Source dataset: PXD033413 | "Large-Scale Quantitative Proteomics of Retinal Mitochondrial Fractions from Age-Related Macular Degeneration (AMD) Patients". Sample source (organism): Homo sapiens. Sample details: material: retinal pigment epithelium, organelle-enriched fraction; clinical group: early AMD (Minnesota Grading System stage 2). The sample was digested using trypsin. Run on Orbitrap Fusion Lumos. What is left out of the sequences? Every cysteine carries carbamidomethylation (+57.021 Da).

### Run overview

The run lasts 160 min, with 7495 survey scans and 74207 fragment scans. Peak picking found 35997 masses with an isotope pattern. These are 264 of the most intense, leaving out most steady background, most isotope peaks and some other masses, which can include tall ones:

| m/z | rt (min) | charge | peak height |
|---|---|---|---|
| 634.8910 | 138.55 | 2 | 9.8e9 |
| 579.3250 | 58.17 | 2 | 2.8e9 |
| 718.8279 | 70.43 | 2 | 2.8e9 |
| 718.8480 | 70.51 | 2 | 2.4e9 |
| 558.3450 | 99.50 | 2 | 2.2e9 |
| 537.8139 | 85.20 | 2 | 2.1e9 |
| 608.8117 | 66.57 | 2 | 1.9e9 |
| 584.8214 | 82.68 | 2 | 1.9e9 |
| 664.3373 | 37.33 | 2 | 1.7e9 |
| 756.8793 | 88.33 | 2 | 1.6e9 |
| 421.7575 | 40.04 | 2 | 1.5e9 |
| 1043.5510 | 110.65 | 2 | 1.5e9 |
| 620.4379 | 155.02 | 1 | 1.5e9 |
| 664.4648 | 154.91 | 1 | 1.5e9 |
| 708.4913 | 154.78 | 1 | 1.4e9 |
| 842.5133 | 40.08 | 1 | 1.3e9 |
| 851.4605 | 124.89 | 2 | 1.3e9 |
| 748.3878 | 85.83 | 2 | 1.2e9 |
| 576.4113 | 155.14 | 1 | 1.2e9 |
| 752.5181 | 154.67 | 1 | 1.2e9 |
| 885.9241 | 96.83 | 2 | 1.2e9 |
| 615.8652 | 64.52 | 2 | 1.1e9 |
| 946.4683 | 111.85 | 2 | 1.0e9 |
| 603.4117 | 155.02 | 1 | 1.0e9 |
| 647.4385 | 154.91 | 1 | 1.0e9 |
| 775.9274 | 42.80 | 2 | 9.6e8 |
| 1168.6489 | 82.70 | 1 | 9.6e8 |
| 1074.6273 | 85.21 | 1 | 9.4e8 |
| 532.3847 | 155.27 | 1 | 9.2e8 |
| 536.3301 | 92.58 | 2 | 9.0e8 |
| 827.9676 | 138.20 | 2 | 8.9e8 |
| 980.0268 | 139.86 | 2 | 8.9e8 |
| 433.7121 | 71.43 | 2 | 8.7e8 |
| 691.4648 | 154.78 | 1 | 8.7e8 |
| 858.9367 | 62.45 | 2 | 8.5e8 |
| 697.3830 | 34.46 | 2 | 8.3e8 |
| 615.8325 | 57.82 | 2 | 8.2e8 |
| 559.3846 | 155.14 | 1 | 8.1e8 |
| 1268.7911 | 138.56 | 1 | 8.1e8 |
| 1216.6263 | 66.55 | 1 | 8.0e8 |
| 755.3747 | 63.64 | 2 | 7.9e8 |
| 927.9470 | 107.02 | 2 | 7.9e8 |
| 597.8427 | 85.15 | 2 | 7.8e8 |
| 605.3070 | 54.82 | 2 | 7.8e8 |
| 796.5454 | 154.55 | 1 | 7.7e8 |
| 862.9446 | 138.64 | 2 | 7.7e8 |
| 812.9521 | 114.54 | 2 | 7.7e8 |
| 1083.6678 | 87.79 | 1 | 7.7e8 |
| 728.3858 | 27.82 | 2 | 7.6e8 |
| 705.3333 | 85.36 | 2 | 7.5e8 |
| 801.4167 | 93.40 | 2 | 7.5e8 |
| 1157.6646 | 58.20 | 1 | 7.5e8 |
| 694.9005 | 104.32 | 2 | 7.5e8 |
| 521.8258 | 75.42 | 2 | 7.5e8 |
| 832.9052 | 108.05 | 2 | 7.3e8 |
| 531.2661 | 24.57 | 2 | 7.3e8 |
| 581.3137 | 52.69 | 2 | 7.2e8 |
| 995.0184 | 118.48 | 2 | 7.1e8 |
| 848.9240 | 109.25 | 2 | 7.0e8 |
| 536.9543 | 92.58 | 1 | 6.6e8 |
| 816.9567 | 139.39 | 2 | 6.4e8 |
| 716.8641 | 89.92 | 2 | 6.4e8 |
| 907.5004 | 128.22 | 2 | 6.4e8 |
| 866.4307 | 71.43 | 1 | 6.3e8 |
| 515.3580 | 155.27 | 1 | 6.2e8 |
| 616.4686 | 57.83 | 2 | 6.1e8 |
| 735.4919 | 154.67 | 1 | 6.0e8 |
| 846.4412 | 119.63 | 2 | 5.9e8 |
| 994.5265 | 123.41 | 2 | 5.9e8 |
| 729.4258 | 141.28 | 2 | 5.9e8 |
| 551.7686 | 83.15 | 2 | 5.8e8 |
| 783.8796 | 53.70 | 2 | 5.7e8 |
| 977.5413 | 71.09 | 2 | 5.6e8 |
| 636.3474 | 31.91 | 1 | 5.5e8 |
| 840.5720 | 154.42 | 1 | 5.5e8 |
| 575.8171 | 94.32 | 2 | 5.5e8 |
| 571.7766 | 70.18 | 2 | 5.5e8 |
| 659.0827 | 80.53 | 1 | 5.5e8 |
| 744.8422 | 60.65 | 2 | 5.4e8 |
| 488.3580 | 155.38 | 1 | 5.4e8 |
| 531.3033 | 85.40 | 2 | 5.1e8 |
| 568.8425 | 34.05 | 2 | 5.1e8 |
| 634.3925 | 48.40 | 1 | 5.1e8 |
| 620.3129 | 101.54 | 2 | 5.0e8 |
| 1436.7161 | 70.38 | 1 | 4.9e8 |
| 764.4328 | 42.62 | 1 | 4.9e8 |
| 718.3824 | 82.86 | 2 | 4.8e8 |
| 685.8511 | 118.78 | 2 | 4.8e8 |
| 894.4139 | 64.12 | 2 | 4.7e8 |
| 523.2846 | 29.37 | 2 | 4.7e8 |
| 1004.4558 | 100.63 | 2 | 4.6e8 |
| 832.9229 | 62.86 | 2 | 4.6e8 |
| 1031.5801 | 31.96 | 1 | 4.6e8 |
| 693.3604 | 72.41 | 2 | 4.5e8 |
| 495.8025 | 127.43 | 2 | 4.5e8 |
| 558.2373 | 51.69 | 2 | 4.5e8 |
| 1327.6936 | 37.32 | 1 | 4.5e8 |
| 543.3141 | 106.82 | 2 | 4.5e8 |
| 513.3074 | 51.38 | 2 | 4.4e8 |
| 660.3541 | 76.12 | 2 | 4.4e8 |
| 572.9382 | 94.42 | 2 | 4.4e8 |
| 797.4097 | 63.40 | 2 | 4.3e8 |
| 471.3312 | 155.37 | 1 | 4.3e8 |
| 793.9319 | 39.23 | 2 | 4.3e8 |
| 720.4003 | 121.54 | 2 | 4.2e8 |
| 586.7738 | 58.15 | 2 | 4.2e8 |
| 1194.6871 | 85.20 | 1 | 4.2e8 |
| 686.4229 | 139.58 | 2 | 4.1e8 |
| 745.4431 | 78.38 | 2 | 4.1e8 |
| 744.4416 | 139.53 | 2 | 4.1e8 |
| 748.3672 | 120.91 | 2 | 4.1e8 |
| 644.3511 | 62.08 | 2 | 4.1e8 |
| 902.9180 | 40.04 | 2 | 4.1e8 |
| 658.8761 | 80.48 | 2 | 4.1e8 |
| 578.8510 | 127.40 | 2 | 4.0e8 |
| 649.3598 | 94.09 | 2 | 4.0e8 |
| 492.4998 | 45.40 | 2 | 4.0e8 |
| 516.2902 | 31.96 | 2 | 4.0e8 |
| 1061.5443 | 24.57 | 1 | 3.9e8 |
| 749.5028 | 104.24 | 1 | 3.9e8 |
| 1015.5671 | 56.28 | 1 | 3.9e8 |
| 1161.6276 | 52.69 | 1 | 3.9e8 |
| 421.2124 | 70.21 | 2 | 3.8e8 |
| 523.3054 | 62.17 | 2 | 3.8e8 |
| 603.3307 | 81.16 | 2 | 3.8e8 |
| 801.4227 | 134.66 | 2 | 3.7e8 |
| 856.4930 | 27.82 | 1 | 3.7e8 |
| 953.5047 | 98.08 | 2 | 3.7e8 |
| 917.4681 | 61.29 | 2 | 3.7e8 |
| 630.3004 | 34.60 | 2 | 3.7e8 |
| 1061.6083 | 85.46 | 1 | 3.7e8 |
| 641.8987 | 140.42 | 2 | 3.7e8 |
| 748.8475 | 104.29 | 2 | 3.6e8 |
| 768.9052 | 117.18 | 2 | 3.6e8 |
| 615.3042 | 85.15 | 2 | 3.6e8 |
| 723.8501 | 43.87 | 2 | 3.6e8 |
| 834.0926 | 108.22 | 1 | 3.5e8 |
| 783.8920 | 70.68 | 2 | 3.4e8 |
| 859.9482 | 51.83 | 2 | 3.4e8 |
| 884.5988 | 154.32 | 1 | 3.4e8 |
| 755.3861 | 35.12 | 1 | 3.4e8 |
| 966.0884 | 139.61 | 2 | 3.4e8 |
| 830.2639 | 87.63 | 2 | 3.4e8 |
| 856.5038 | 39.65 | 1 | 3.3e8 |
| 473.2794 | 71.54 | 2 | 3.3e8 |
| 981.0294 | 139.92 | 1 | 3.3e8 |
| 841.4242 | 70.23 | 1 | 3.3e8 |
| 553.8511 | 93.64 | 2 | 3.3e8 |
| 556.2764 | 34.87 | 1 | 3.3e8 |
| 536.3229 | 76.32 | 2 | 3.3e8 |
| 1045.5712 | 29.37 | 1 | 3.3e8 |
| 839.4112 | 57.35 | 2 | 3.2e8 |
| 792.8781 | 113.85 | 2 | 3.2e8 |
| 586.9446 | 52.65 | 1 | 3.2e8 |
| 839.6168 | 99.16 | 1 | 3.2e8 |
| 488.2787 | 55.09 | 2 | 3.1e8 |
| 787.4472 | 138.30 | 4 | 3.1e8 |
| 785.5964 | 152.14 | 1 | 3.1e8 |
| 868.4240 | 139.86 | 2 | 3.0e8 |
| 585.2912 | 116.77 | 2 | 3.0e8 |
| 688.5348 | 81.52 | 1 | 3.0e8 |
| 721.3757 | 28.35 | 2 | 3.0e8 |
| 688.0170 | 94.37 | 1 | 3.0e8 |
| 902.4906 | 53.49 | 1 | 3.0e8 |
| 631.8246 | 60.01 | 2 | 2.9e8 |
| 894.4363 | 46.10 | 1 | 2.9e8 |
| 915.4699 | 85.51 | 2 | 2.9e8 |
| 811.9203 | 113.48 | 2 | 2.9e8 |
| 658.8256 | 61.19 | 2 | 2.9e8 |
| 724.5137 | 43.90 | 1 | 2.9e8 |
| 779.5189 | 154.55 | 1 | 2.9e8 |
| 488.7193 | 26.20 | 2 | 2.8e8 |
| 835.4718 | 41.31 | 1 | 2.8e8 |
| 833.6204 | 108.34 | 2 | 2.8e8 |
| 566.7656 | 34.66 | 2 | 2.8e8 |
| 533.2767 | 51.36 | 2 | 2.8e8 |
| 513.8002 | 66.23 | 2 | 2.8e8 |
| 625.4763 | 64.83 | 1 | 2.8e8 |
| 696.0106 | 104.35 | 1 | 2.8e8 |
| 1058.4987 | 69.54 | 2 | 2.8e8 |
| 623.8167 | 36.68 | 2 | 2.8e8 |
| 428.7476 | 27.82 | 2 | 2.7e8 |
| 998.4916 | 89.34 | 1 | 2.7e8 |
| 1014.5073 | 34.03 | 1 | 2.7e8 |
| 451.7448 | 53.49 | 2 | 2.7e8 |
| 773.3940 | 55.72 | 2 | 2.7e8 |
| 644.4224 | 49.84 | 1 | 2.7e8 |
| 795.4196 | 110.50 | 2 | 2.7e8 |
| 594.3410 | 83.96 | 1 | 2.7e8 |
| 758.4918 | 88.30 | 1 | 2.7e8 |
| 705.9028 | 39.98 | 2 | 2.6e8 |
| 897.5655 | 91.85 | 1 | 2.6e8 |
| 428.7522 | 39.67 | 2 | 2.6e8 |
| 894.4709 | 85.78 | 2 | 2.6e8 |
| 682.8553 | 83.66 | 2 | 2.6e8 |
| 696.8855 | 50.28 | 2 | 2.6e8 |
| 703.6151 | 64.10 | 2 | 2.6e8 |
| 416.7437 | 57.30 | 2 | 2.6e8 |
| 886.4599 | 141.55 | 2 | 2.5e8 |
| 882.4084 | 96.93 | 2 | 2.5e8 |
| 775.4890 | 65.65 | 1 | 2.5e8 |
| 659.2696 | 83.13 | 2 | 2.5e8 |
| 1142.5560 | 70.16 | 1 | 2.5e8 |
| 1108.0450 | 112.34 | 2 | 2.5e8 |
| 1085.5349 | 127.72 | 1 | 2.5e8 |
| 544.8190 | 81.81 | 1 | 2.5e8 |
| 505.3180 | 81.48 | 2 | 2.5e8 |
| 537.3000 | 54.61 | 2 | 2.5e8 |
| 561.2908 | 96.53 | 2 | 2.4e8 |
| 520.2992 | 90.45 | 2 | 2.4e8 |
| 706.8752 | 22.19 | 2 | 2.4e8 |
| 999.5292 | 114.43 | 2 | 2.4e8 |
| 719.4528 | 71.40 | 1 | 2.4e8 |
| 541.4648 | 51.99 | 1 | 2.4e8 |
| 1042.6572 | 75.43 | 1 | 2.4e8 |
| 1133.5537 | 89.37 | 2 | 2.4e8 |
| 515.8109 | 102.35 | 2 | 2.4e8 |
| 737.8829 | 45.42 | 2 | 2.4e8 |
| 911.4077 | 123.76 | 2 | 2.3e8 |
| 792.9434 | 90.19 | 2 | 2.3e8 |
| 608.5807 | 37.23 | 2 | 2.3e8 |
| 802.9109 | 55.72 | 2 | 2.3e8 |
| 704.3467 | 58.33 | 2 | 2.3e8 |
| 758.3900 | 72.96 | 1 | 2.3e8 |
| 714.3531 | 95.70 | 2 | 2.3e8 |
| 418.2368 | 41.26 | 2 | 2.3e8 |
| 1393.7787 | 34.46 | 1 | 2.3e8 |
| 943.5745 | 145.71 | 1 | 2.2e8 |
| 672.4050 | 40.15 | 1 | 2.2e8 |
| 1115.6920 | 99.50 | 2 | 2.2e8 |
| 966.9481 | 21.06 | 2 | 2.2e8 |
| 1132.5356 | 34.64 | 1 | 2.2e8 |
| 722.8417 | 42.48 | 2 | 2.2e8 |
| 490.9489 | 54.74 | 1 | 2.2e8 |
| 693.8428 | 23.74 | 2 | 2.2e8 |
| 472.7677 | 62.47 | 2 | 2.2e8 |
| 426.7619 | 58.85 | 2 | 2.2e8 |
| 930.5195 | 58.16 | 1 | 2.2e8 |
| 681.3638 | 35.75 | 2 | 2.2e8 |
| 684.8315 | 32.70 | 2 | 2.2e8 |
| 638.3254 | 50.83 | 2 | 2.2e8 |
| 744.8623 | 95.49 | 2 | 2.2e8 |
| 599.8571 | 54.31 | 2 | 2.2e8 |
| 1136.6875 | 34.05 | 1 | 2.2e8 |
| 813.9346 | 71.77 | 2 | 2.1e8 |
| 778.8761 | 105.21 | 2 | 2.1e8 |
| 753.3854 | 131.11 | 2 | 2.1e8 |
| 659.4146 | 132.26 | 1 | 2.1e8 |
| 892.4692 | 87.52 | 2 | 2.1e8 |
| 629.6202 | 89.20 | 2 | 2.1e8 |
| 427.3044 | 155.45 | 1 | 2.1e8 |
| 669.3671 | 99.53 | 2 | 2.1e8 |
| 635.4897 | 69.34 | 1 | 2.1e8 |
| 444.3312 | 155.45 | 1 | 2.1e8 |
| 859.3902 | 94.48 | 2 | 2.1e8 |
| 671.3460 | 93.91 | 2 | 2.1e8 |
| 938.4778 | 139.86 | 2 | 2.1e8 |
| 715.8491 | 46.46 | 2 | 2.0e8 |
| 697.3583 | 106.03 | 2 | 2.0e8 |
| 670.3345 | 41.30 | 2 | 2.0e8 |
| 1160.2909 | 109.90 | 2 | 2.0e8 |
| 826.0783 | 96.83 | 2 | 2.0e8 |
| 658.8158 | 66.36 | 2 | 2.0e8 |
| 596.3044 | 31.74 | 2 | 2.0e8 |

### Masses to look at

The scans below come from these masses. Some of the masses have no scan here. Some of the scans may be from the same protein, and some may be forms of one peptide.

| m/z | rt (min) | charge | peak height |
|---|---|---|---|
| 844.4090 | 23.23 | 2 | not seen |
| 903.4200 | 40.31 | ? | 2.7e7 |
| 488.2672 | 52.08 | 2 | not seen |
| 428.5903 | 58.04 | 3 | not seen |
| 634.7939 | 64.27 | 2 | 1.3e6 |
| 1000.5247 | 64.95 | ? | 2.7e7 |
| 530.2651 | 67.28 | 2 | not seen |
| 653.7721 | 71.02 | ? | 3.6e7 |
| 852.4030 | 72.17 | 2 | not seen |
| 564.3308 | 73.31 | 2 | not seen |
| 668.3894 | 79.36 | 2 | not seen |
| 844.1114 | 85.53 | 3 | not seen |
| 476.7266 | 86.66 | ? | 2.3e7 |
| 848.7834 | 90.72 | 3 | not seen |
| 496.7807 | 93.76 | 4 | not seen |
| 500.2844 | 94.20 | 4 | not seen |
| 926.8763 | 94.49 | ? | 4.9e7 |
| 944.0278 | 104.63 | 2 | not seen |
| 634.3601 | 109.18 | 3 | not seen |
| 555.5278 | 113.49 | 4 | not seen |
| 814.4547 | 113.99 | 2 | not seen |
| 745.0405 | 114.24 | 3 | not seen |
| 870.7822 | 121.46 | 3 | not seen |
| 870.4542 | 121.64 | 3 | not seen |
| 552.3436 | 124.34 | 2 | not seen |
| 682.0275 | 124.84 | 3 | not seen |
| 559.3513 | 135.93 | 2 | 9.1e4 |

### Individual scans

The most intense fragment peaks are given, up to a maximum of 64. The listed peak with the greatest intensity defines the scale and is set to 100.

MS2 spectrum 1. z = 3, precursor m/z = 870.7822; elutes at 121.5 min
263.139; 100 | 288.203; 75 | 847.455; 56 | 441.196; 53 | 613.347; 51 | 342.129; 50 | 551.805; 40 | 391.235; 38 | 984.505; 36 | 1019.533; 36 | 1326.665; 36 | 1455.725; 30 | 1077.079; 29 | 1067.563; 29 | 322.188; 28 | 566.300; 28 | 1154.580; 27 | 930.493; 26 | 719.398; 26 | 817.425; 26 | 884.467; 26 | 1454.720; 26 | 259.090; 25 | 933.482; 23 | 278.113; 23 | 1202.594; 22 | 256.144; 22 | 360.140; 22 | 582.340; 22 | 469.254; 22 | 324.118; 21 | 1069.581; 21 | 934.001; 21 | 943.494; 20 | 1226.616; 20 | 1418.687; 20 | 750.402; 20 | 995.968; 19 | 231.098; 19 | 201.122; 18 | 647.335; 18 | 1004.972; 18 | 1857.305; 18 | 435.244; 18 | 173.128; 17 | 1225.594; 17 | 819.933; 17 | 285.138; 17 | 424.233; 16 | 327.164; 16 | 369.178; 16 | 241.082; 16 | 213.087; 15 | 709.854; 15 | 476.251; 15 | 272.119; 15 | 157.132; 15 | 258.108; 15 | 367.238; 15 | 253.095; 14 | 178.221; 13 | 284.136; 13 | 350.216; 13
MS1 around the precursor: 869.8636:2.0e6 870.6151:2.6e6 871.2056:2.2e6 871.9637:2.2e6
Best candidate: EETVLATVQ[+0.9840]ALQTASHLSQQADLR (85%); else EETVLATVQALQ[+0.9840]TASHLSQQADLR (10%)
The fragments leave the site open.
Peaks accounted for (top candidate):
- 288.203: y2
- 817.425: y7
- 930.493: y8
- 1067.563: y9
- 1154.580: y10
- 1326.665: y12
- 1454.720: y13
- 819.933: y15(2+)
- 884.467: y16(2+)
- 934.001: y17(2+)
- 984.505: y18(2+)
- 259.090: b2
- 360.140: b3
- 241.082: b2-18
- 342.129: b3-18
- 441.196: b4-18
- 231.098: a2
- 1455.725: y13 13C

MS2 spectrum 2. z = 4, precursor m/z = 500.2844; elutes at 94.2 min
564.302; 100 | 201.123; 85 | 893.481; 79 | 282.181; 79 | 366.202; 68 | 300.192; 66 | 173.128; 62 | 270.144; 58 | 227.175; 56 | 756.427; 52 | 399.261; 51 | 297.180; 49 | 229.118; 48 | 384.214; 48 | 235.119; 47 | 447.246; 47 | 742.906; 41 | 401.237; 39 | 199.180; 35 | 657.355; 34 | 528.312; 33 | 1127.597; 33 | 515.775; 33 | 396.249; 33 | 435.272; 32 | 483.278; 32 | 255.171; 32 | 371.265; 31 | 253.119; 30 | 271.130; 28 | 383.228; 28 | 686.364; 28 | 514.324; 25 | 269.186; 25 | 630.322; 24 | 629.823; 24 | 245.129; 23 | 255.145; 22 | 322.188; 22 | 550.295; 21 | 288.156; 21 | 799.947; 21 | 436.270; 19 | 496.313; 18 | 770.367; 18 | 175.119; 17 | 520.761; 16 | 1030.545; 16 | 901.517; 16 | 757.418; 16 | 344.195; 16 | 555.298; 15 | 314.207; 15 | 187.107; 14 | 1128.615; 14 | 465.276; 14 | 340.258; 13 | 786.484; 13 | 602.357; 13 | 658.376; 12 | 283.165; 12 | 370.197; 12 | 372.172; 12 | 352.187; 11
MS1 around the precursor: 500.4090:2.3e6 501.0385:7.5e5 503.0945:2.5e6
Best candidate: LSSLIILMPHHVEPLE[+14.0157]R (80%)
Peaks accounted for:
- 175.119: y1
- 528.312: y4
- 657.355: y5
- 756.427: y6
- 893.481: y7
- 447.246: y7(2+)
- 1030.545: y8
- 515.775: y8(2+)
- 1127.597: y9
- 564.302: y9(2+)
- 629.823: y10(2+)
- 686.364: y11(2+)
- 742.906: y12(2+)
- 201.123: b2
- 288.156: b3
- 401.237: b4
- 514.324: b5
- 555.298: y9-18(2+)
- 270.144: b3-18
- 383.228: b4-18
- 496.313: b5-18
- 173.128: a2
- 199.180: LI-28 internal
- 227.175: LI internal
- 229.118: VE internal
- 235.119: PH internal
- 314.207: SLI internal
- 340.258: LII internal
- 630.322: y10(2+) 13C

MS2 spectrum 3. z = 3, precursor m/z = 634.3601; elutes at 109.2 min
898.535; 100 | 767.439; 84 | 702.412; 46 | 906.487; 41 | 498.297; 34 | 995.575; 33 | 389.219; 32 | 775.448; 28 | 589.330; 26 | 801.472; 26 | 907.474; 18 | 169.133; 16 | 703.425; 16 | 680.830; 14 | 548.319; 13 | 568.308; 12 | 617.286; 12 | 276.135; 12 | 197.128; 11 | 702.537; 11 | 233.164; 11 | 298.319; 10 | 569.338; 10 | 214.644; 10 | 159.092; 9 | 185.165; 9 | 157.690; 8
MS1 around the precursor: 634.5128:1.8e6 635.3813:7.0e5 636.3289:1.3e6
Best candidate: SPLHLVQMPPVIVE[+14.0157]TAR (30%); else SPLHLVQMPPVIVETAR[+14.0157] (10%)
The fragments leave the site open.
Peaks accounted for (top candidate):
- 589.330: y5
- 702.412: y6
- 898.535: y8
- 498.297: y9(2+)
- 548.319: b5
- 775.448: b7
- 906.487: b8
- 169.133: PV-28 internal
- 197.128: PV internal

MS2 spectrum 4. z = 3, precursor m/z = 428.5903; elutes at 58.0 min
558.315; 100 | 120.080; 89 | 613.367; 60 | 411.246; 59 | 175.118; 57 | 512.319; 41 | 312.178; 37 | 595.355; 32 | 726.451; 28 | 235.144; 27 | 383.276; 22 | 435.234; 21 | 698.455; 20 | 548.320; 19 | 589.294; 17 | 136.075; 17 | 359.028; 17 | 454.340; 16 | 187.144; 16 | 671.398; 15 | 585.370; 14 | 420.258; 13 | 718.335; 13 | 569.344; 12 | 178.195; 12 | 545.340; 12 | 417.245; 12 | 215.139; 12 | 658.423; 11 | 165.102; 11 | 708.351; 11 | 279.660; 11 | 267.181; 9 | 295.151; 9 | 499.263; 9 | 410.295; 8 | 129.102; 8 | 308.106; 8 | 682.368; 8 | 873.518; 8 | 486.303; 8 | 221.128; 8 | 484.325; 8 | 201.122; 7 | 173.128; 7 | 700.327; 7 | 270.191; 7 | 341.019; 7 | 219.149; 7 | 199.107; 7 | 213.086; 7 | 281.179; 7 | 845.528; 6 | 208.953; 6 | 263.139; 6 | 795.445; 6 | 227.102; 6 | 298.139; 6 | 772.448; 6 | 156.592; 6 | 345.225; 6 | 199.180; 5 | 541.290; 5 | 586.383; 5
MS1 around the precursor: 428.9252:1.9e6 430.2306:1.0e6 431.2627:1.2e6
Best candidate: RLLETLFVHR (99%)
Peaks accounted for:
- 175.118: y1
- 312.178: y2
- 156.592: y2(2+)
- 411.246: y3
- 558.315: y4
- 279.660: y4(2+)
- 671.398: y5
- 772.448: y6
- 270.191: b2
- 383.276: b3
- 512.319: b4
- 613.367: b5
- 726.451: b6
- 873.518: b7
- 295.151: y2-17
- 541.290: y4-17
- 595.355: b5-18
- 484.325: a4
- 585.370: a5
- 698.455: a6
- 845.528: a7
- 187.144: TL-28 internal
- 215.139: TL internal
- 120.080: immonium F

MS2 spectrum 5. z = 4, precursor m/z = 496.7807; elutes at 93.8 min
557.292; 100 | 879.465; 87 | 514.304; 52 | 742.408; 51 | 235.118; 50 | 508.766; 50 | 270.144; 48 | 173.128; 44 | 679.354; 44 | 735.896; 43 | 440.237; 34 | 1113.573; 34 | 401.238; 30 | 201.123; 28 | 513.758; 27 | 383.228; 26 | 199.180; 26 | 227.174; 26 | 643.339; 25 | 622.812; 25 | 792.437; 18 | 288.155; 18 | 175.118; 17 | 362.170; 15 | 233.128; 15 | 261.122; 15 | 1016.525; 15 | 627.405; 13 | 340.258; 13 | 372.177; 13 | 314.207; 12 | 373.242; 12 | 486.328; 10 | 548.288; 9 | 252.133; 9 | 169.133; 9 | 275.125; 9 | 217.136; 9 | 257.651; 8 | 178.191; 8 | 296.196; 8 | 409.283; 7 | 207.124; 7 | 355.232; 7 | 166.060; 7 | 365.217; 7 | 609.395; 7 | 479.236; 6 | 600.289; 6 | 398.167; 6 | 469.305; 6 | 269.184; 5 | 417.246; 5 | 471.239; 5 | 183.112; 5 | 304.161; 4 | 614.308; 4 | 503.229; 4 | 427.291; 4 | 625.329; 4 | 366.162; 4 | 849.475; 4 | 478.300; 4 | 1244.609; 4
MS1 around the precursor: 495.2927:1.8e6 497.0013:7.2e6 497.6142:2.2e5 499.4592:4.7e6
Best candidate: LSSLIILMPHHVEPLER (99%)
Peaks accounted for:
- 175.118: y1
- 304.161: y2
- 417.246: y3
- 257.651: y4(2+)
- 643.339: y5
- 742.408: y6
- 879.465: y7
- 440.237: y7(2+)
- 1016.525: y8
- 508.766: y8(2+)
- 1113.573: y9
- 557.292: y9(2+)
- 1244.609: y10
- 622.812: y10(2+)
- 679.354: y11(2+)
- 792.437: y13(2+)
- 201.123: b2
- 288.155: b3
- 401.238: b4
- 627.405: b6
- 625.329: y5-18
- 548.288: y9-18(2+)
- 183.112: b2-18
- 270.144: b3-18
- 383.228: b4-18
- 609.395: b6-18
- 173.128: a2
- 373.242: a4
- 199.180: LI-28 internal
- 207.124: PH-28 internal
- 227.174: LI internal
- 235.118: PH internal
- 275.125: HH internal
- 296.196: SLI-18 internal
- 314.207: SLI internal
- 340.258: LII internal
- 372.177: PHH internal
- 427.291: SLII internal
- 600.289: PHHVE internal

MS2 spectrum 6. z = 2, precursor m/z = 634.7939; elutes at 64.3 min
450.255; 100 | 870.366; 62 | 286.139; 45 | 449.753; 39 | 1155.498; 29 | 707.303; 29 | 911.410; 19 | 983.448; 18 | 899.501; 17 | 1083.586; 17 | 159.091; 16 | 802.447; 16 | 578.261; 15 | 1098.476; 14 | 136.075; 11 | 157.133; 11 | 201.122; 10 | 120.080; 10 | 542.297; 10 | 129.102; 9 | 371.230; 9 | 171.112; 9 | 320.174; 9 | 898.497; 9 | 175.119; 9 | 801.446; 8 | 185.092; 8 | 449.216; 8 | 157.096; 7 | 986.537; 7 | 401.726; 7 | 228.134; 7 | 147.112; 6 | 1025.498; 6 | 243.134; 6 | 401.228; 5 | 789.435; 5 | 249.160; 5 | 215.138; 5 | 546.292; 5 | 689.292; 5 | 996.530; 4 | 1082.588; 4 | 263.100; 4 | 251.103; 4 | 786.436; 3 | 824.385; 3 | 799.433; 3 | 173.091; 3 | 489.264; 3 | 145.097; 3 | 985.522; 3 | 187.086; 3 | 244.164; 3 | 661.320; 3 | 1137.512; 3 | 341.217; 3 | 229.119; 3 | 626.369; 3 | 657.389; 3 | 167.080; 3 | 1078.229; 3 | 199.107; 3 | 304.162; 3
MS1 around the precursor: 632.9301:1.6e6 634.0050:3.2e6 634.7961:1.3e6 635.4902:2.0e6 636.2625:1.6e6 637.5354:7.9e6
Best candidate: LGDLYEEE[+14.0157]MR (55%); else LGDLYEEEMR[+14.0157] (15%)
The fragments leave the site open.
Peaks accounted for (top candidate):
- 175.119: y1
- 449.216: y3
- 578.261: y4
- 707.303: y5
- 870.366: y6
- 983.448: y7
- 1098.476: y8
- 1155.498: y9
- 171.112: b2
- 286.139: b3
- 689.292: y5-18
- 136.075: immonium Y

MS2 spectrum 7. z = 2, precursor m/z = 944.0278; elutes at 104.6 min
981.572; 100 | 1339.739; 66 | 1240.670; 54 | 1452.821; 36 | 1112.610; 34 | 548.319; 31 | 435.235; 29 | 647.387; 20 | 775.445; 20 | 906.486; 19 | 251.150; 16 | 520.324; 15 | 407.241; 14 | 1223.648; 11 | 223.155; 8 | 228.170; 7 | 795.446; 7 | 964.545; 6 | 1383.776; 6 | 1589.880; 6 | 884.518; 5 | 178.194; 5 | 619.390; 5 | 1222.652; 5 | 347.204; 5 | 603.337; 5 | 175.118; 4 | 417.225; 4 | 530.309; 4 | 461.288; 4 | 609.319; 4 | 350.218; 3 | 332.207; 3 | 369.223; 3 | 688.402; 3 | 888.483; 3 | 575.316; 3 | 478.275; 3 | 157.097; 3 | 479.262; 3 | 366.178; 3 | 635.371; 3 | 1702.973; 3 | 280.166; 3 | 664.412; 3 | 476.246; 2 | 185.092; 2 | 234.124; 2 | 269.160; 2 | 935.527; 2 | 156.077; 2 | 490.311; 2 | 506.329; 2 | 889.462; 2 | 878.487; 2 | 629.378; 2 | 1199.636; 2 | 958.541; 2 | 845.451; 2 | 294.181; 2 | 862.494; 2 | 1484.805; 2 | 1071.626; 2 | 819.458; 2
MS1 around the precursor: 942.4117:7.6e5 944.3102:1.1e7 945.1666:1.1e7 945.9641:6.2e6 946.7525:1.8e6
Best candidate: SPLHLVQMPPVIVETAR (99%)
Peaks accounted for:
- 175.118: y1
- 347.204: y3
- 476.246: y4
- 575.316: y5
- 688.402: y6
- 884.518: y8
- 981.572: y9
- 1112.610: y10
- 1240.670: y11
- 1339.739: y12
- 1452.821: y13
- 1589.880: y14
- 795.446: y14(2+)
- 1702.973: y15
- 185.092: b2
- 435.235: b4
- 548.319: b5
- 647.387: b6
- 775.445: b7
- 906.486: b8
- 964.545: y9-17
- 1222.652: y11-18
- 1223.648: y11-17
- 280.166: b3-18
- 417.225: b4-18
- 530.309: b5-18
- 629.378: b6-18
- 888.483: b8-18
- 889.462: b8-17
- 157.097: a2
- 407.241: a4
- 520.324: a5
- 619.390: a6
- 878.487: a8
- 223.155: LH-28 internal
- 251.150: LH internal
- 294.181: PPV internal
- 350.218: HLV internal
- 461.288: PLHL internal
- 478.275: HLVQ internal
- 635.371: PPVIVE internal
Another precursor seems to contribute: EAMEAQIQNFGQTPSQLLIEPHPPR [z=3] - y3 369.223, y5 603.337, y8 958.541, y9 1071.626, y12 1383.776

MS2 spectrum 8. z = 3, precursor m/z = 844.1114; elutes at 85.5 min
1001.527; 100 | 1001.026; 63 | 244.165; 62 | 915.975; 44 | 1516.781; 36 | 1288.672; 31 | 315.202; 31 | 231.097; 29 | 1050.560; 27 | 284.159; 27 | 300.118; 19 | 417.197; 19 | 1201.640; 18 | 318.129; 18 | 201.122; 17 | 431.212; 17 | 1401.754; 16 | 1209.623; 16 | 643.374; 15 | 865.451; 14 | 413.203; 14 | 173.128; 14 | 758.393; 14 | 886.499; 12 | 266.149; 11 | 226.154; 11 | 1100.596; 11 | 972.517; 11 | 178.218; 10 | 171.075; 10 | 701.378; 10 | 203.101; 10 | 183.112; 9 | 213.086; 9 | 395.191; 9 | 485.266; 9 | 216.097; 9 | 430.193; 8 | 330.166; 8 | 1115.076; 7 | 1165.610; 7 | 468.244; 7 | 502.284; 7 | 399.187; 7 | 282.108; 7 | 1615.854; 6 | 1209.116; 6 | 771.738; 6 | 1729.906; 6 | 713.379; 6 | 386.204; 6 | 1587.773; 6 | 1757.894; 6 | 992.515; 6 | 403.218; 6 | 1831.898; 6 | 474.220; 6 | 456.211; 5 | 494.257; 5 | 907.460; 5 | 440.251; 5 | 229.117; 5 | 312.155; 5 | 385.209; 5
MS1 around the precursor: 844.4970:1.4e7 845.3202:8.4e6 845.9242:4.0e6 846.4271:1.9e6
Best candidate: ISTEVGITNVDLSTVDKDQSIAPK (99%)
Peaks accounted for:
- 244.165: y2
- 315.202: y3
- 643.374: y6
- 758.393: y7
- 886.499: y8
- 1001.527: y9
- 1100.596: y10
- 1201.640: y11
- 1288.672: y12
- 1401.754: y13
- 701.378: y13(2+)
- 1516.781: y14
- 1615.854: y15
- 1729.906: y16
- 865.451: y16(2+)
- 915.975: y17(2+)
- 972.517: y18(2+)
- 1001.026: y19(2+)
- 1050.560: y20(2+)
- 1115.076: y21(2+)
- 1165.610: y22(2+)
- 1209.116: y23(2+)
- 201.122: b2
- 431.212: b4
- 226.154: y2-18
- 907.460: y17-17(2+)
- 992.515: y19-17(2+)
- 183.112: b2-18
- 284.159: b3-18
- 413.203: b4-18
- 173.128: a2
- 403.218: a4
- 203.101: TE-28 internal
- 213.086: TE-18 internal
- 216.097: TN internal
- 229.117: EV internal
- 231.097: TE internal
- 300.118: STE-18 internal
- 312.155: TEV-18 internal
- 318.129: STE internal
- 330.166: TEV internal
- 386.204: GITN internal
- 417.197: STEV internal
- 430.193: TNVD internal
- 1209.623: y23(2+) 13C

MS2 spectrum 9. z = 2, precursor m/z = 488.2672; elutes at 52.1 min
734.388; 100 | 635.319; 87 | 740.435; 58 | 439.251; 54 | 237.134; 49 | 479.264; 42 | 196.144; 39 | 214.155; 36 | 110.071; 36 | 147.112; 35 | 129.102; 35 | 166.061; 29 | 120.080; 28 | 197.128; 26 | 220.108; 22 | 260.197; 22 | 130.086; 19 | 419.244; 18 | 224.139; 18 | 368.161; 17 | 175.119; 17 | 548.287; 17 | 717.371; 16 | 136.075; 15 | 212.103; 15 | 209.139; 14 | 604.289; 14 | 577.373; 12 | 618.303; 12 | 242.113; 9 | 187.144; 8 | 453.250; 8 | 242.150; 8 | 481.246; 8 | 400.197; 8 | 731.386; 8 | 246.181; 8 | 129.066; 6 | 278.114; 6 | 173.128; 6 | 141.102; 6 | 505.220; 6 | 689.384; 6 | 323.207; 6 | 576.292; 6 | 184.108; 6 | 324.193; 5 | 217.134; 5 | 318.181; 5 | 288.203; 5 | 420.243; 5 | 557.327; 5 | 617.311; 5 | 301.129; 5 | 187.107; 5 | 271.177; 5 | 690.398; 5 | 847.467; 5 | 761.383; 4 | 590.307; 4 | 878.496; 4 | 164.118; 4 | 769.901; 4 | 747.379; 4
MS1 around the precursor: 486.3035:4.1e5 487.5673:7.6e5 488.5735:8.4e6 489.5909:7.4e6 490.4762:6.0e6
Best candidate: QIVSEMLR (99%)
Peaks accounted for:
- 175.119: y1
- 288.203: y2
- 419.244: y3
- 548.287: y4
- 635.319: y5
- 734.388: y6
- 847.467: y7
- 242.150: b2
- 271.177: y2-17
- 617.311: y5-18
- 224.139: b2-18
- 323.207: b3-18
- 324.193: b3-17
- 214.155: a2
- 479.264: prec-18(2+)
Another precursor seems to contribute: VHYGFILK [z=2] - y1 147.112, b2 237.134, y2 260.197, b3 400.197, y5 577.373, b5 604.289, b6 717.371, y6 740.435

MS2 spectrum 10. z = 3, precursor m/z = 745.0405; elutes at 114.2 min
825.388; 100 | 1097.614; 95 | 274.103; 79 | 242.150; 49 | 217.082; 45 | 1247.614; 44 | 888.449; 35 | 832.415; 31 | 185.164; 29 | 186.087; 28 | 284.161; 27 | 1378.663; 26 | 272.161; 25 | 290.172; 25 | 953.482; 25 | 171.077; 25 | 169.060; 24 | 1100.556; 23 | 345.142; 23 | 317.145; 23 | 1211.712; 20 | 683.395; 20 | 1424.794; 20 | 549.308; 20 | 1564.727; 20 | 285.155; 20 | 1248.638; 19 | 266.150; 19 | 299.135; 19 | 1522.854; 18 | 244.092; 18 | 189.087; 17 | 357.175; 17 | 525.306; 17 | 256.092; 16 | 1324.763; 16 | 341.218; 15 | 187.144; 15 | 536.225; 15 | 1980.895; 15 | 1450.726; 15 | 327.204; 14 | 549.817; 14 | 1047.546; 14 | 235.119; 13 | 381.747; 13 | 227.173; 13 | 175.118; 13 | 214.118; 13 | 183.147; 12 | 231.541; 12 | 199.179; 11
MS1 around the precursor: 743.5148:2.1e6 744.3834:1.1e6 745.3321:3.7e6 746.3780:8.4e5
Best candidate: TDGALLVNAMFFKPHWDE[+14.0157]K (90%)
Peaks accounted for:
- 290.172: y2
- 825.388: y6
- 953.482: y7
- 1100.556: y8
- 1247.614: y9
- 1378.663: y10
- 888.449: y14(2+)
- 217.082: b2
- 274.103: b3
- 345.142: b4
- 272.161: y2-18
- 256.092: b3-18
- 189.087: a2
- 317.145: a4
- 242.150: GAL internal
- 244.092: DGA internal
- 285.155: VNA internal
- 327.204: LVN internal
- 357.175: DGAL internal
- 536.225: PHWD internal

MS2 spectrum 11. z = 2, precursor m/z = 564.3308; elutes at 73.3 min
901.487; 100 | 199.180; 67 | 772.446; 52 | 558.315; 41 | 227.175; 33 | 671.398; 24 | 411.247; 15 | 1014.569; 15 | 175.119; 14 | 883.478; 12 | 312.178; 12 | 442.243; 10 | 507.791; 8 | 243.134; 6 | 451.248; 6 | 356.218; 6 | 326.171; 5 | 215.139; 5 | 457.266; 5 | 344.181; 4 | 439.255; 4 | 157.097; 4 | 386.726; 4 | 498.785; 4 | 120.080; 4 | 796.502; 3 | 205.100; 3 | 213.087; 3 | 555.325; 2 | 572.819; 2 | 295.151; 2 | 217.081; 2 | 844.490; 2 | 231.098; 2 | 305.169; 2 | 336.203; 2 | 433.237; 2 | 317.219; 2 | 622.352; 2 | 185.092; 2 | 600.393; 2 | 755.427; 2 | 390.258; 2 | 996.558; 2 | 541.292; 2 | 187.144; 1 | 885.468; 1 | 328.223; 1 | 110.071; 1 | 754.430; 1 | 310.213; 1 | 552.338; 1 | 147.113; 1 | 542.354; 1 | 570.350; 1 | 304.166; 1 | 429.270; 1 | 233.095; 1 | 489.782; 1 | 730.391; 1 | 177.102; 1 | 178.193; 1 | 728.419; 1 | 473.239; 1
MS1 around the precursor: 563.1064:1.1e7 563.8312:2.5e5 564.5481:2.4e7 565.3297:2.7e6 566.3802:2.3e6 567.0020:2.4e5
Relative to scan 4, the neutral mass is about 156.10 Da lighter. Shared peaks include that scan's y1, y2, y3, y4, y5 and y6. Moved by the same mass: scan 4's b3 to 227.175 (b2 here), b4 to 356.218 (b3 here), b5 to 457.266 (b4 here), b6 to 570.350 (b5 here).
Best candidate: LLETLFVHR (99%)
Peaks accounted for:
- 175.119: y1
- 312.178: y2
- 411.247: y3
- 558.315: y4
- 671.398: y5
- 336.203: y5(2+)
- 772.446: y6
- 386.726: y6(2+)
- 901.487: y7
- 451.248: y7(2+)
- 1014.569: y8
- 507.791: y8(2+)
- 227.175: b2
- 356.218: b3
- 457.266: b4
- 570.350: b5
- 295.151: y2-17
- 541.292: y4-17
- 754.430: y6-18
- 755.427: y6-17
- 883.478: y7-18
- 442.243: y7-18(2+)
- 996.558: y8-18
- 498.785: y8-18(2+)
- 439.255: b4-18
- 552.338: b5-18
- 199.180: a2
- 328.223: a3
- 429.270: a4
- 542.354: a5
- 555.325: prec-18(2+)
- 187.144: TL-28 internal
- 213.087: ET-18 internal
- 215.139: TL internal
- 231.098: ET internal
- 243.134: LE internal
- 326.171: LET-18 internal
- 344.181: LET internal
- 110.071: immonium H
- 120.080: immonium F

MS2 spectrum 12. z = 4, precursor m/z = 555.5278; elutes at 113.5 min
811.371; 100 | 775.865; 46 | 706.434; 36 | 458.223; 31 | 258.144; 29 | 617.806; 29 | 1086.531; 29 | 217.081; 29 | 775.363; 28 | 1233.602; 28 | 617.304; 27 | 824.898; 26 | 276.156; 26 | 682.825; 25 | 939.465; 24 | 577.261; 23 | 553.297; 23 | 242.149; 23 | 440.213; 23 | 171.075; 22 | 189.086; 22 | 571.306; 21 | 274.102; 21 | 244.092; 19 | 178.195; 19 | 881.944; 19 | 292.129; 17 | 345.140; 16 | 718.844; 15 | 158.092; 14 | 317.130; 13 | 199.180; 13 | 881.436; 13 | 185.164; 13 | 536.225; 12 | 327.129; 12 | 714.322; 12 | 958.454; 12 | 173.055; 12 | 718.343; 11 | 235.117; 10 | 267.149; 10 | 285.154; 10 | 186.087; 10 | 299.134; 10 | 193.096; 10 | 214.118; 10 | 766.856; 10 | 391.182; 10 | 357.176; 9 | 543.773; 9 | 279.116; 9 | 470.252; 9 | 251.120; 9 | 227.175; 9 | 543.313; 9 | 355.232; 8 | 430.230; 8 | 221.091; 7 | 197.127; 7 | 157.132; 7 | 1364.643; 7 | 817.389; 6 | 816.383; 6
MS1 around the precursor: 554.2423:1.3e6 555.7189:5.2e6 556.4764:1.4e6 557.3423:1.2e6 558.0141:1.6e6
Compared with scan 10, this peptide measures about 14.02 Da lighter. The peaks in common include that scan's b2, b3 and b4. Moved by the same mass: that scan's y2 to 276.156, y6 to 811.371, y7 to 939.465, y8 to 1086.531, y9 to 1233.602.
Best candidate: TDGALLVNAMFFKPHWDEK (99%)
Peaks accounted for:
- 276.156: y2
- 391.182: y3
- 577.261: y4
- 714.322: y5
- 811.371: y6
- 939.465: y7
- 1086.531: y8
- 543.773: y8(2+)
- 1233.602: y9
- 617.304: y9(2+)
- 1364.643: y10
- 682.825: y10(2+)
- 718.343: y11(2+)
- 775.363: y12(2+)
- 824.898: y13(2+)
- 881.436: y14(2+)
- 217.081: b2
- 274.102: b3
- 345.140: b4
- 458.223: b5
- 571.306: b6
- 258.144: y2-18
- 766.856: y12-17(2+)
- 816.383: y13-17(2+)
- 327.129: b4-18
- 440.213: b5-18
- 553.297: b6-18
- 189.086: a2
- 430.230: a5
- 543.313: a6
- 158.092: NA-28 internal
- 173.055: DG internal
- 186.087: NA internal
- 199.180: LL-28 internal
- 214.118: VN internal
- 227.175: LL internal
- 235.117: PH internal
- 242.149: GAL internal
- 244.092: DGA internal
- 251.120: MF-28 internal
- 279.116: MF internal
- 285.154: VNA internal
- 317.130: NAM internal
- 355.232: GALL internal
- 357.176: DGAL internal
- 536.225: PHWD internal
- 617.806: y9(2+) 13C
- 718.844: y11(2+) 13C
- 775.865: y12(2+) 13C
- 881.944: y14(2+) 13C

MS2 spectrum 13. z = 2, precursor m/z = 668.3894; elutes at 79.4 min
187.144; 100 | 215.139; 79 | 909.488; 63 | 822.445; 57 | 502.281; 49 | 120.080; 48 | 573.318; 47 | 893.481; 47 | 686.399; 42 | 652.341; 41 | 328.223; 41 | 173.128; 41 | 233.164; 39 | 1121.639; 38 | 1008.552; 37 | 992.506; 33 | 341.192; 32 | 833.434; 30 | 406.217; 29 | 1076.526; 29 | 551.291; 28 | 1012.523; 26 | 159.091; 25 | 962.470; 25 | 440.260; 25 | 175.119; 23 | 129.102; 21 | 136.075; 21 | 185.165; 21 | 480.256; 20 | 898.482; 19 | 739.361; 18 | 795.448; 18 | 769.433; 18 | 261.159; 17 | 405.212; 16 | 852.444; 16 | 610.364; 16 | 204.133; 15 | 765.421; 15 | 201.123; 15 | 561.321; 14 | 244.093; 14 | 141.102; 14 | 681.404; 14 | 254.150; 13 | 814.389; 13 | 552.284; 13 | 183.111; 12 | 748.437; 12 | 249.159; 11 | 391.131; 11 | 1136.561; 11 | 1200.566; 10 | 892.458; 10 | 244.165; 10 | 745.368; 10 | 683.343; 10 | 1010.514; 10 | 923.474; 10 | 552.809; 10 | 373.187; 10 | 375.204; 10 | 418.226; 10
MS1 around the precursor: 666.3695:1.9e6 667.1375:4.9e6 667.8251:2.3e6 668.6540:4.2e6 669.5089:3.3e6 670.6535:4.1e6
Best candidate: TILVNNAAVVHGK (99%)
Peaks accounted for:
- 204.133: y2
- 341.192: y3
- 440.260: y4
- 610.364: y6
- 681.404: y7
- 795.448: y8
- 909.488: y9
- 1008.552: y10
- 1121.639: y11
- 561.321: y11(2+)
- 215.139: b2
- 328.223: b3
- 129.102: y1-18
- 892.458: y9-17
- 552.809: y11-17(2+)
- 187.144: a2

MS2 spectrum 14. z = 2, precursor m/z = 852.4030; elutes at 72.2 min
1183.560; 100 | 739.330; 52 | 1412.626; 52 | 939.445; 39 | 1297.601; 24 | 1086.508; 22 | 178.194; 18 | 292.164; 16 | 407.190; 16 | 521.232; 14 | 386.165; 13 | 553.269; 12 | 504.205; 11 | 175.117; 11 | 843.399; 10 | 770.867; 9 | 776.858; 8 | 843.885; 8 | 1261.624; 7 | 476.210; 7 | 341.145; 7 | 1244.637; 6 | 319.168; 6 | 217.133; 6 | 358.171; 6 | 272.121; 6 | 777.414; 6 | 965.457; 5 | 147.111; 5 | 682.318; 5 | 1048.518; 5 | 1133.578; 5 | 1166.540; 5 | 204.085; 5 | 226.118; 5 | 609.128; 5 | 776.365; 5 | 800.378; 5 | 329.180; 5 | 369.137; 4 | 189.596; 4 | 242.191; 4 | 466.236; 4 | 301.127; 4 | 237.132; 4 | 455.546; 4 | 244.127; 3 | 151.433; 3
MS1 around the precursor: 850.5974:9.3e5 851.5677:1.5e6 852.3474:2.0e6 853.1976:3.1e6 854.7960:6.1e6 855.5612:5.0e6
Best candidate: YKDNPFSLGESFGSR (99%)
Peaks accounted for:
- 175.117: y1
- 319.168: y3
- 466.236: y4
- 553.269: y5
- 682.318: y6
- 739.330: y7
- 939.445: y9
- 1086.508: y10
- 1183.560: y11
- 1297.601: y12
- 1412.626: y13
- 770.867: y14(2+)
- 292.164: b2
- 407.190: b3
- 521.232: b4
- 965.457: b8
- 1166.540: y11-17
- 504.205: b4-17
- 843.399: prec-18(2+)
- 843.885: prec-17(2+)
- 244.127: KD internal
- 358.171: KDN internal

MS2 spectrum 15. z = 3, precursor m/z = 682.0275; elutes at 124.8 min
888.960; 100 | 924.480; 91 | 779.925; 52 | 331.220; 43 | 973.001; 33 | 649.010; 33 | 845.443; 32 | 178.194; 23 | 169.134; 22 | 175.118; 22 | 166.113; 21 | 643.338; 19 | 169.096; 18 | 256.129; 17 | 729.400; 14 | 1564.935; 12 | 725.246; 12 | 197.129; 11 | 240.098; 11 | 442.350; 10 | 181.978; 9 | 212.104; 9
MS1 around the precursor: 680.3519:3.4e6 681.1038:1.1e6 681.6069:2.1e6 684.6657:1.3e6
Best candidate: VPASMTAEELTLEILDRR (90%)
Peaks accounted for:
- 175.118: y1
- 331.220: y2
- 166.113: y2(2+)
- 729.400: y12(2+)
- 779.925: y13(2+)
- 845.443: y14(2+)
- 888.960: y15(2+)
- 924.480: y16(2+)
- 973.001: y17(2+)
- 649.010: y17(3+)
- 197.129: b2
- 169.134: a2
- 169.096: PA internal
- 256.129: PAS internal

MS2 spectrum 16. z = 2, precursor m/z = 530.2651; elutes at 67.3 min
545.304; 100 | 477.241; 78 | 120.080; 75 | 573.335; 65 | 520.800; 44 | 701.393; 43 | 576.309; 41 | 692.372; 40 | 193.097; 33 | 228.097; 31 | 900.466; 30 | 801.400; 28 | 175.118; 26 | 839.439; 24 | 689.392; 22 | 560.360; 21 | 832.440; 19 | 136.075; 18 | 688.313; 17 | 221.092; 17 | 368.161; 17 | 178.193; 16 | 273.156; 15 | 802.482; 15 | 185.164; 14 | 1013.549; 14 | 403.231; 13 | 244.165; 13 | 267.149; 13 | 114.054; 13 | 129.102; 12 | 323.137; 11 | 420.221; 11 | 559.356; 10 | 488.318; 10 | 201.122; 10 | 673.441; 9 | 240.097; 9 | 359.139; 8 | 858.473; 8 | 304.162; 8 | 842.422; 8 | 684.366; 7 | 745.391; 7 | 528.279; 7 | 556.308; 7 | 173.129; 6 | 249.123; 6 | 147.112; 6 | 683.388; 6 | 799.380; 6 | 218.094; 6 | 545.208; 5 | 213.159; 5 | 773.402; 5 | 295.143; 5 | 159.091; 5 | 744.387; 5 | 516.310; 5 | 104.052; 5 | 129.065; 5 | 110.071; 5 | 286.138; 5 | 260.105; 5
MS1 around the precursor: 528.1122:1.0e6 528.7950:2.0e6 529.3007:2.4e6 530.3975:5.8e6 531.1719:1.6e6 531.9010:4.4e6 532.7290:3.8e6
Best candidate: [+42.0106]-ANMQGLVER (99%)
Peaks accounted for:
- 175.118: y1
- 304.162: y2
- 403.231: y3
- 516.310: y4
- 573.335: y5
- 701.393: y6
- 832.440: y7
- 114.054: b1
- 228.097: b2
- 359.139: b3
- 556.308: y5-17
- 683.388: y6-18
- 684.366: y6-17
- 104.052: immonium M

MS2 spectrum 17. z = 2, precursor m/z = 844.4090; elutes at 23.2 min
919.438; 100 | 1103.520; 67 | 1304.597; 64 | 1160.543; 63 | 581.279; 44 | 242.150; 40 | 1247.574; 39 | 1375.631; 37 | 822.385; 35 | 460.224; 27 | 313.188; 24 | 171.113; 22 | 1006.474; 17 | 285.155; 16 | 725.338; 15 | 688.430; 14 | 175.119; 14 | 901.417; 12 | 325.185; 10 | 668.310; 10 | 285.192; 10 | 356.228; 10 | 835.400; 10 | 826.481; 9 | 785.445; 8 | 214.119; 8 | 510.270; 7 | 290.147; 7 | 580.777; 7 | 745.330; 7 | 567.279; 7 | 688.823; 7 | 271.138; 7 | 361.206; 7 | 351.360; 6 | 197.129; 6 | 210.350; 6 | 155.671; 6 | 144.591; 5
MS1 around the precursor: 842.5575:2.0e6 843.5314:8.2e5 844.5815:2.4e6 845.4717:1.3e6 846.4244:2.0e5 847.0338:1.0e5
Best candidate: VAAAAGSGPSPPGSPGHDR (99%)
Peaks accounted for:
- 175.119: y1
- 290.147: y2
- 581.279: y5
- 668.310: y6
- 725.338: y7
- 822.385: y8
- 919.438: y9
- 460.224: y9(2+)
- 1006.474: y10
- 1103.520: y11
- 1160.543: y12
- 580.777: y12(2+)
- 1247.574: y13
- 1304.597: y14
- 1375.631: y15
- 171.113: b2
- 242.150: b3
- 313.188: b4
- 510.270: b7-18
- 285.192: a4
- 835.400: prec-18(2+)
- 214.119: AAA internal
- 271.138: AAAG internal
- 285.155: AAAA internal

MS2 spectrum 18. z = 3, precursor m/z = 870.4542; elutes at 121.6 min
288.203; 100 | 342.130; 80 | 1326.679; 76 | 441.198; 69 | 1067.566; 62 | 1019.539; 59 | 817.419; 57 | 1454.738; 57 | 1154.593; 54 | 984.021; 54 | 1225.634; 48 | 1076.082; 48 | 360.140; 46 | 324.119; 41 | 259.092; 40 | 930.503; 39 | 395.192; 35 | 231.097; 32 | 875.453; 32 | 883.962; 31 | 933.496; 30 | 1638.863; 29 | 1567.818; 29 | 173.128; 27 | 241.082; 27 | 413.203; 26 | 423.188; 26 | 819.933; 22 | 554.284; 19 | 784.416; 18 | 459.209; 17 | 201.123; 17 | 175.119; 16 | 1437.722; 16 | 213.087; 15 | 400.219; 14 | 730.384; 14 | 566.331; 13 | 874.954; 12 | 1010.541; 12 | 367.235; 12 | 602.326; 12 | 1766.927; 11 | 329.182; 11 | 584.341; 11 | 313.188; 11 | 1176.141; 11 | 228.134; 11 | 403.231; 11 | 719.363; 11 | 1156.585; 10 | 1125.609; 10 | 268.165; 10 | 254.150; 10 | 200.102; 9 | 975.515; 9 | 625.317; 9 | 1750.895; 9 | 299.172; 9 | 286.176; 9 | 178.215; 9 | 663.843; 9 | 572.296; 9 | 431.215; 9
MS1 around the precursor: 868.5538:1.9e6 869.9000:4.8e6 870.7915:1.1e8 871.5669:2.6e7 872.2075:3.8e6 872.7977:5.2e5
Against scan 1, the neutral mass is about 0.98 Da lighter. Recurring here: scan 1's y2, y7, y8, y9, y10, y12, y13 and y15(2+). Moved by the same mass, divided by the ion's charge: that scan's y16(2+) to 883.962, y17(2+) to 933.496, y18(2+) to 984.021.
Best candidate: EETVLATVQALQTASHLSQQADLR (99%)
Peaks accounted for:
- 175.119: y1
- 288.203: y2
- 403.231: y3
- 602.326: y5
- 730.384: y6
- 817.419: y7
- 930.503: y8
- 1067.566: y9
- 1154.593: y10
- 1225.634: y11
- 1326.679: y12
- 663.843: y12(2+)
- 1454.738: y13
- 1567.818: y14
- 784.416: y14(2+)
- 1638.863: y15
- 819.933: y15(2+)
- 1766.927: y16
- 883.962: y16(2+)
- 933.496: y17(2+)
- 984.021: y18(2+)
- 1019.539: y19(2+)
- 1076.082: y20(2+)
- 1125.609: y21(2+)
- 1176.141: y22(2+)
- 259.092: b2
- 360.140: b3
- 459.209: b4
- 572.296: b5
- 1437.722: y13-17
- 719.363: y13-17(2+)
- 874.954: y16-18(2+)
- 875.453: y16-17(2+)
- 975.515: y18-17(2+)
- 1010.541: y19-18(2+)
- 241.082: b2-18
- 342.130: b3-18
- 441.198: b4-18
- 554.284: b5-18
- 625.317: b6-18
- 231.097: a2
- 431.215: a4
- 173.128: TV-28 internal
- 200.102: QA internal
- 201.123: TV internal
- 228.134: VQ internal
- 268.165: LAT-18 internal
- 286.176: LAT internal
- 299.172: VQA internal
- 313.188: QAL internal
- 329.182: TVQ internal
- 400.219: ATVQ internal

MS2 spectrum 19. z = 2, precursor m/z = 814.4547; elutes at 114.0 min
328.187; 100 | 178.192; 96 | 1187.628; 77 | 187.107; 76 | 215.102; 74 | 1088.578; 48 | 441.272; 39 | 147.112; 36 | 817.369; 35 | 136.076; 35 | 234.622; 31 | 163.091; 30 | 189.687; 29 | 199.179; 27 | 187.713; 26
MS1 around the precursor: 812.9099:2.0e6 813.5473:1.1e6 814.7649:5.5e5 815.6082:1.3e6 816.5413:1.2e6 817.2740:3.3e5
Best candidate: DVLLVTFNHLDTIK (90%)
Peaks accounted for:
- 147.112: y1
- 1088.578: y9
- 1187.628: y10
- 215.102: b2
- 328.187: b3
- 441.272: b4
- 187.107: a2

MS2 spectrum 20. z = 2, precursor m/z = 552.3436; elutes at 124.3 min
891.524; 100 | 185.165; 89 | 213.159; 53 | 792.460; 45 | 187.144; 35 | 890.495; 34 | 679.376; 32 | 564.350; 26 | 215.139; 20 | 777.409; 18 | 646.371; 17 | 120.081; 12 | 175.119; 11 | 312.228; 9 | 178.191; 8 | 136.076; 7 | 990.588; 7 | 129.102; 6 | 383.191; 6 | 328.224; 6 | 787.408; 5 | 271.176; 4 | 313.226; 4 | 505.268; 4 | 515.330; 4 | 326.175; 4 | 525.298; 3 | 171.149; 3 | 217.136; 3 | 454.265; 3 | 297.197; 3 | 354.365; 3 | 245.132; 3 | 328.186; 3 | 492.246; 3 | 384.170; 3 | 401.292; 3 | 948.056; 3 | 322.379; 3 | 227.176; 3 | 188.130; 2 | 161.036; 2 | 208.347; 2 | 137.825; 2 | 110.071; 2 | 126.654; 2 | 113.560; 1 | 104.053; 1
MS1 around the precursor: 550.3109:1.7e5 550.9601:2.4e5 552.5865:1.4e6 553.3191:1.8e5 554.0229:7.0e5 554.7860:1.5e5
Best candidate: LVVLDYIIR (99%)
Peaks accounted for:
- 175.119: y1
- 564.350: y4
- 679.376: y5
- 792.460: y6
- 891.524: y7
- 990.588: y8
- 213.159: b2
- 312.228: b3
- 271.176: y2-17
- 185.165: a2
- 227.176: II internal
- 328.186: VLD internal
- 505.268: LDYI internal
- 136.076: immonium Y

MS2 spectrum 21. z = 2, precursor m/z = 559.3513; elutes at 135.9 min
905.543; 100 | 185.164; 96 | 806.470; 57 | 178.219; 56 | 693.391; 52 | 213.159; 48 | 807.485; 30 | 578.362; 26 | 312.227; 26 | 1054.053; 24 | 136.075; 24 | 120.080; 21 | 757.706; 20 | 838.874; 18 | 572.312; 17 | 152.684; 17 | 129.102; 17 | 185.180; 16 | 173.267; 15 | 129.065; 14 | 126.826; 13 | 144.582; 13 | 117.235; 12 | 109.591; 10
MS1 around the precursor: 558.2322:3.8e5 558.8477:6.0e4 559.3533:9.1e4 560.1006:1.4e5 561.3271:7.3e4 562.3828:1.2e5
Against scan 20, the neutral mass is about 14.02 Da heavier. Shared peaks include scan 20's b2 and b3. Moved by the same mass: scan 20's y4 to 578.362, y5 to 693.391, y6 to 806.470, y7 to 905.543.
Best candidate: LVVLDYIIR[+14.0157] (80%)
Peaks accounted for:
- 578.362: y4
- 693.391: y5
- 806.470: y6
- 905.543: y7
- 213.159: b2
- 312.227: b3
- 185.164: a2
- 136.075: immonium Y

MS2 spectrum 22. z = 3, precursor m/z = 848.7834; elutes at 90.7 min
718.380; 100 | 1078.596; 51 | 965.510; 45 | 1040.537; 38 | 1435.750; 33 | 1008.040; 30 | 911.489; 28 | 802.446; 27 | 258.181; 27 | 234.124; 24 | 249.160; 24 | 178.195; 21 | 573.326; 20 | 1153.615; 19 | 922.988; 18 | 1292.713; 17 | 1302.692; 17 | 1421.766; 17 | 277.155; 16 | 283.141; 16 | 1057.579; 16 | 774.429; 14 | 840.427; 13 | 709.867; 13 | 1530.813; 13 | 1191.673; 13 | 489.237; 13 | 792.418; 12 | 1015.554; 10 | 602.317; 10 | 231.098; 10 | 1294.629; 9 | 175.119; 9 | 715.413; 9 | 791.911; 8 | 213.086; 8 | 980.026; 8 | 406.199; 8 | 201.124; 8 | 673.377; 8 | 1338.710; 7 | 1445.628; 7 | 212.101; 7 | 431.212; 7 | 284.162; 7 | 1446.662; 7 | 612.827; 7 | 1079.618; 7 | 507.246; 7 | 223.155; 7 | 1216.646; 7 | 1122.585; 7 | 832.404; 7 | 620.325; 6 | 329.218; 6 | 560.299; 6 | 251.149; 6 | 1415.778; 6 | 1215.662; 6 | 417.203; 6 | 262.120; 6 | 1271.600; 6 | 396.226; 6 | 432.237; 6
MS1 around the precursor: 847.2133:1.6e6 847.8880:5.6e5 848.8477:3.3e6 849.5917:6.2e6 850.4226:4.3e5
Best candidate: none found

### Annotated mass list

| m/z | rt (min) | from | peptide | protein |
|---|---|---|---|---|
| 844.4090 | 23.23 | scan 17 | VAAAAGSGPSPPGSPGHDR | PI4K2A |
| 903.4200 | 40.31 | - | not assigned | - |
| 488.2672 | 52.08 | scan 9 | QIVSEMLR | AP2A1 |
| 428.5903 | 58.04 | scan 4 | RLLETLFVHR | TECR |
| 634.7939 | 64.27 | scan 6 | LGDLYEEE[+14.0157]MR (uncertain) | VIM, if the peptide is right |
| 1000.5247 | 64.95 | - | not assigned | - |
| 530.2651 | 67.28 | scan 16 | [+42.0106]-ANMQGLVER | CAP2 |
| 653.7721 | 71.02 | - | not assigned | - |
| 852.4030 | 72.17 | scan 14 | YKDNPFSLGESFGSR | ARFGAP2 |
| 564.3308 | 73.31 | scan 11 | LLETLFVHR | TECR |
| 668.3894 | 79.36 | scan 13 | TILVNNAAVVHGK | DHRS3 |
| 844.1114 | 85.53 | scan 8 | ISTEVGITNVDLSTVDKDQSIAPK | RPN2 |
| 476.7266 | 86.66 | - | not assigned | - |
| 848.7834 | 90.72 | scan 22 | not assigned | - |
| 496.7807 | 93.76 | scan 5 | LSSLIILMPHHVEPLER | SERPINH1 |
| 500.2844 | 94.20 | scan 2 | LSSLIILMPHHVEPLE[+14.0157]R (uncertain) | SERPINH1, if the peptide is right |
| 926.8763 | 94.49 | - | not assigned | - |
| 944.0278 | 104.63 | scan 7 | SPLHLVQMPPVIVETAR | PI4K2A |
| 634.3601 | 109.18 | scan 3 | SPLHLVQMPPVIVE[+14.0157]TAR (only a guess) | PI4K2A, if the peptide is right |
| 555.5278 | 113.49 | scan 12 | TDGALLVNAMFFKPHWDEK | SERPINH1 |
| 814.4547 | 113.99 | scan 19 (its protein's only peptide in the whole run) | DVLLVTFNHLDTIK | OSCP1 (rests on one peptide) |
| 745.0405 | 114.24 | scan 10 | TDGALLVNAMFFKPHWDE[+14.0157]K | SERPINH1 |
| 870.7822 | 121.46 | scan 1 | EETVLATVQ[+0.9840]ALQTASHLSQQADLR (site uncertain) | RPN2 |
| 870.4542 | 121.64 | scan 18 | EETVLATVQALQTASHLSQQADLR | RPN2 |
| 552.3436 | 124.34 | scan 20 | LVVLDYIIR | PI4K2A |
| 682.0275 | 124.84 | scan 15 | VPASMTAEELTLEILDRR | ARAP1 |
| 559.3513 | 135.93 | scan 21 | LVVLDYIIR[+14.0157] (uncertain) | PI4K2A, if the peptide is right |

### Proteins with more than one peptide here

- Scans 1, 8 and 18: 2 peptides of Dolichyl-diphosphooligosaccharide--protein glycosyltransferase subunit 2 (RPN2, P04844). These scans cover residues 155-178 and 369-392 of its 631 residues.
- Scans 4 and 11: 2 peptides of Very-long-chain enoyl-CoA reductase (TECR, Q9NZ01). These scans cover residues 141-150 of its 308 residues.
- Scans 5, 10 and 12: 2 peptides of Serpin H1 (SERPINH1, P50454). These scans cover residues 195-213 and 264-280 of its 418 residues. Scan 2 may belong here too.
- Scans 7, 17 and 20: 3 peptides of Phosphatidylinositol 4-kinase type 2-alpha (PI4K2A, Q9BTU6). These scans cover residues 38-56, 297-305 and 439-455 of its 479 residues. Scans 3 and 21 may belong here too.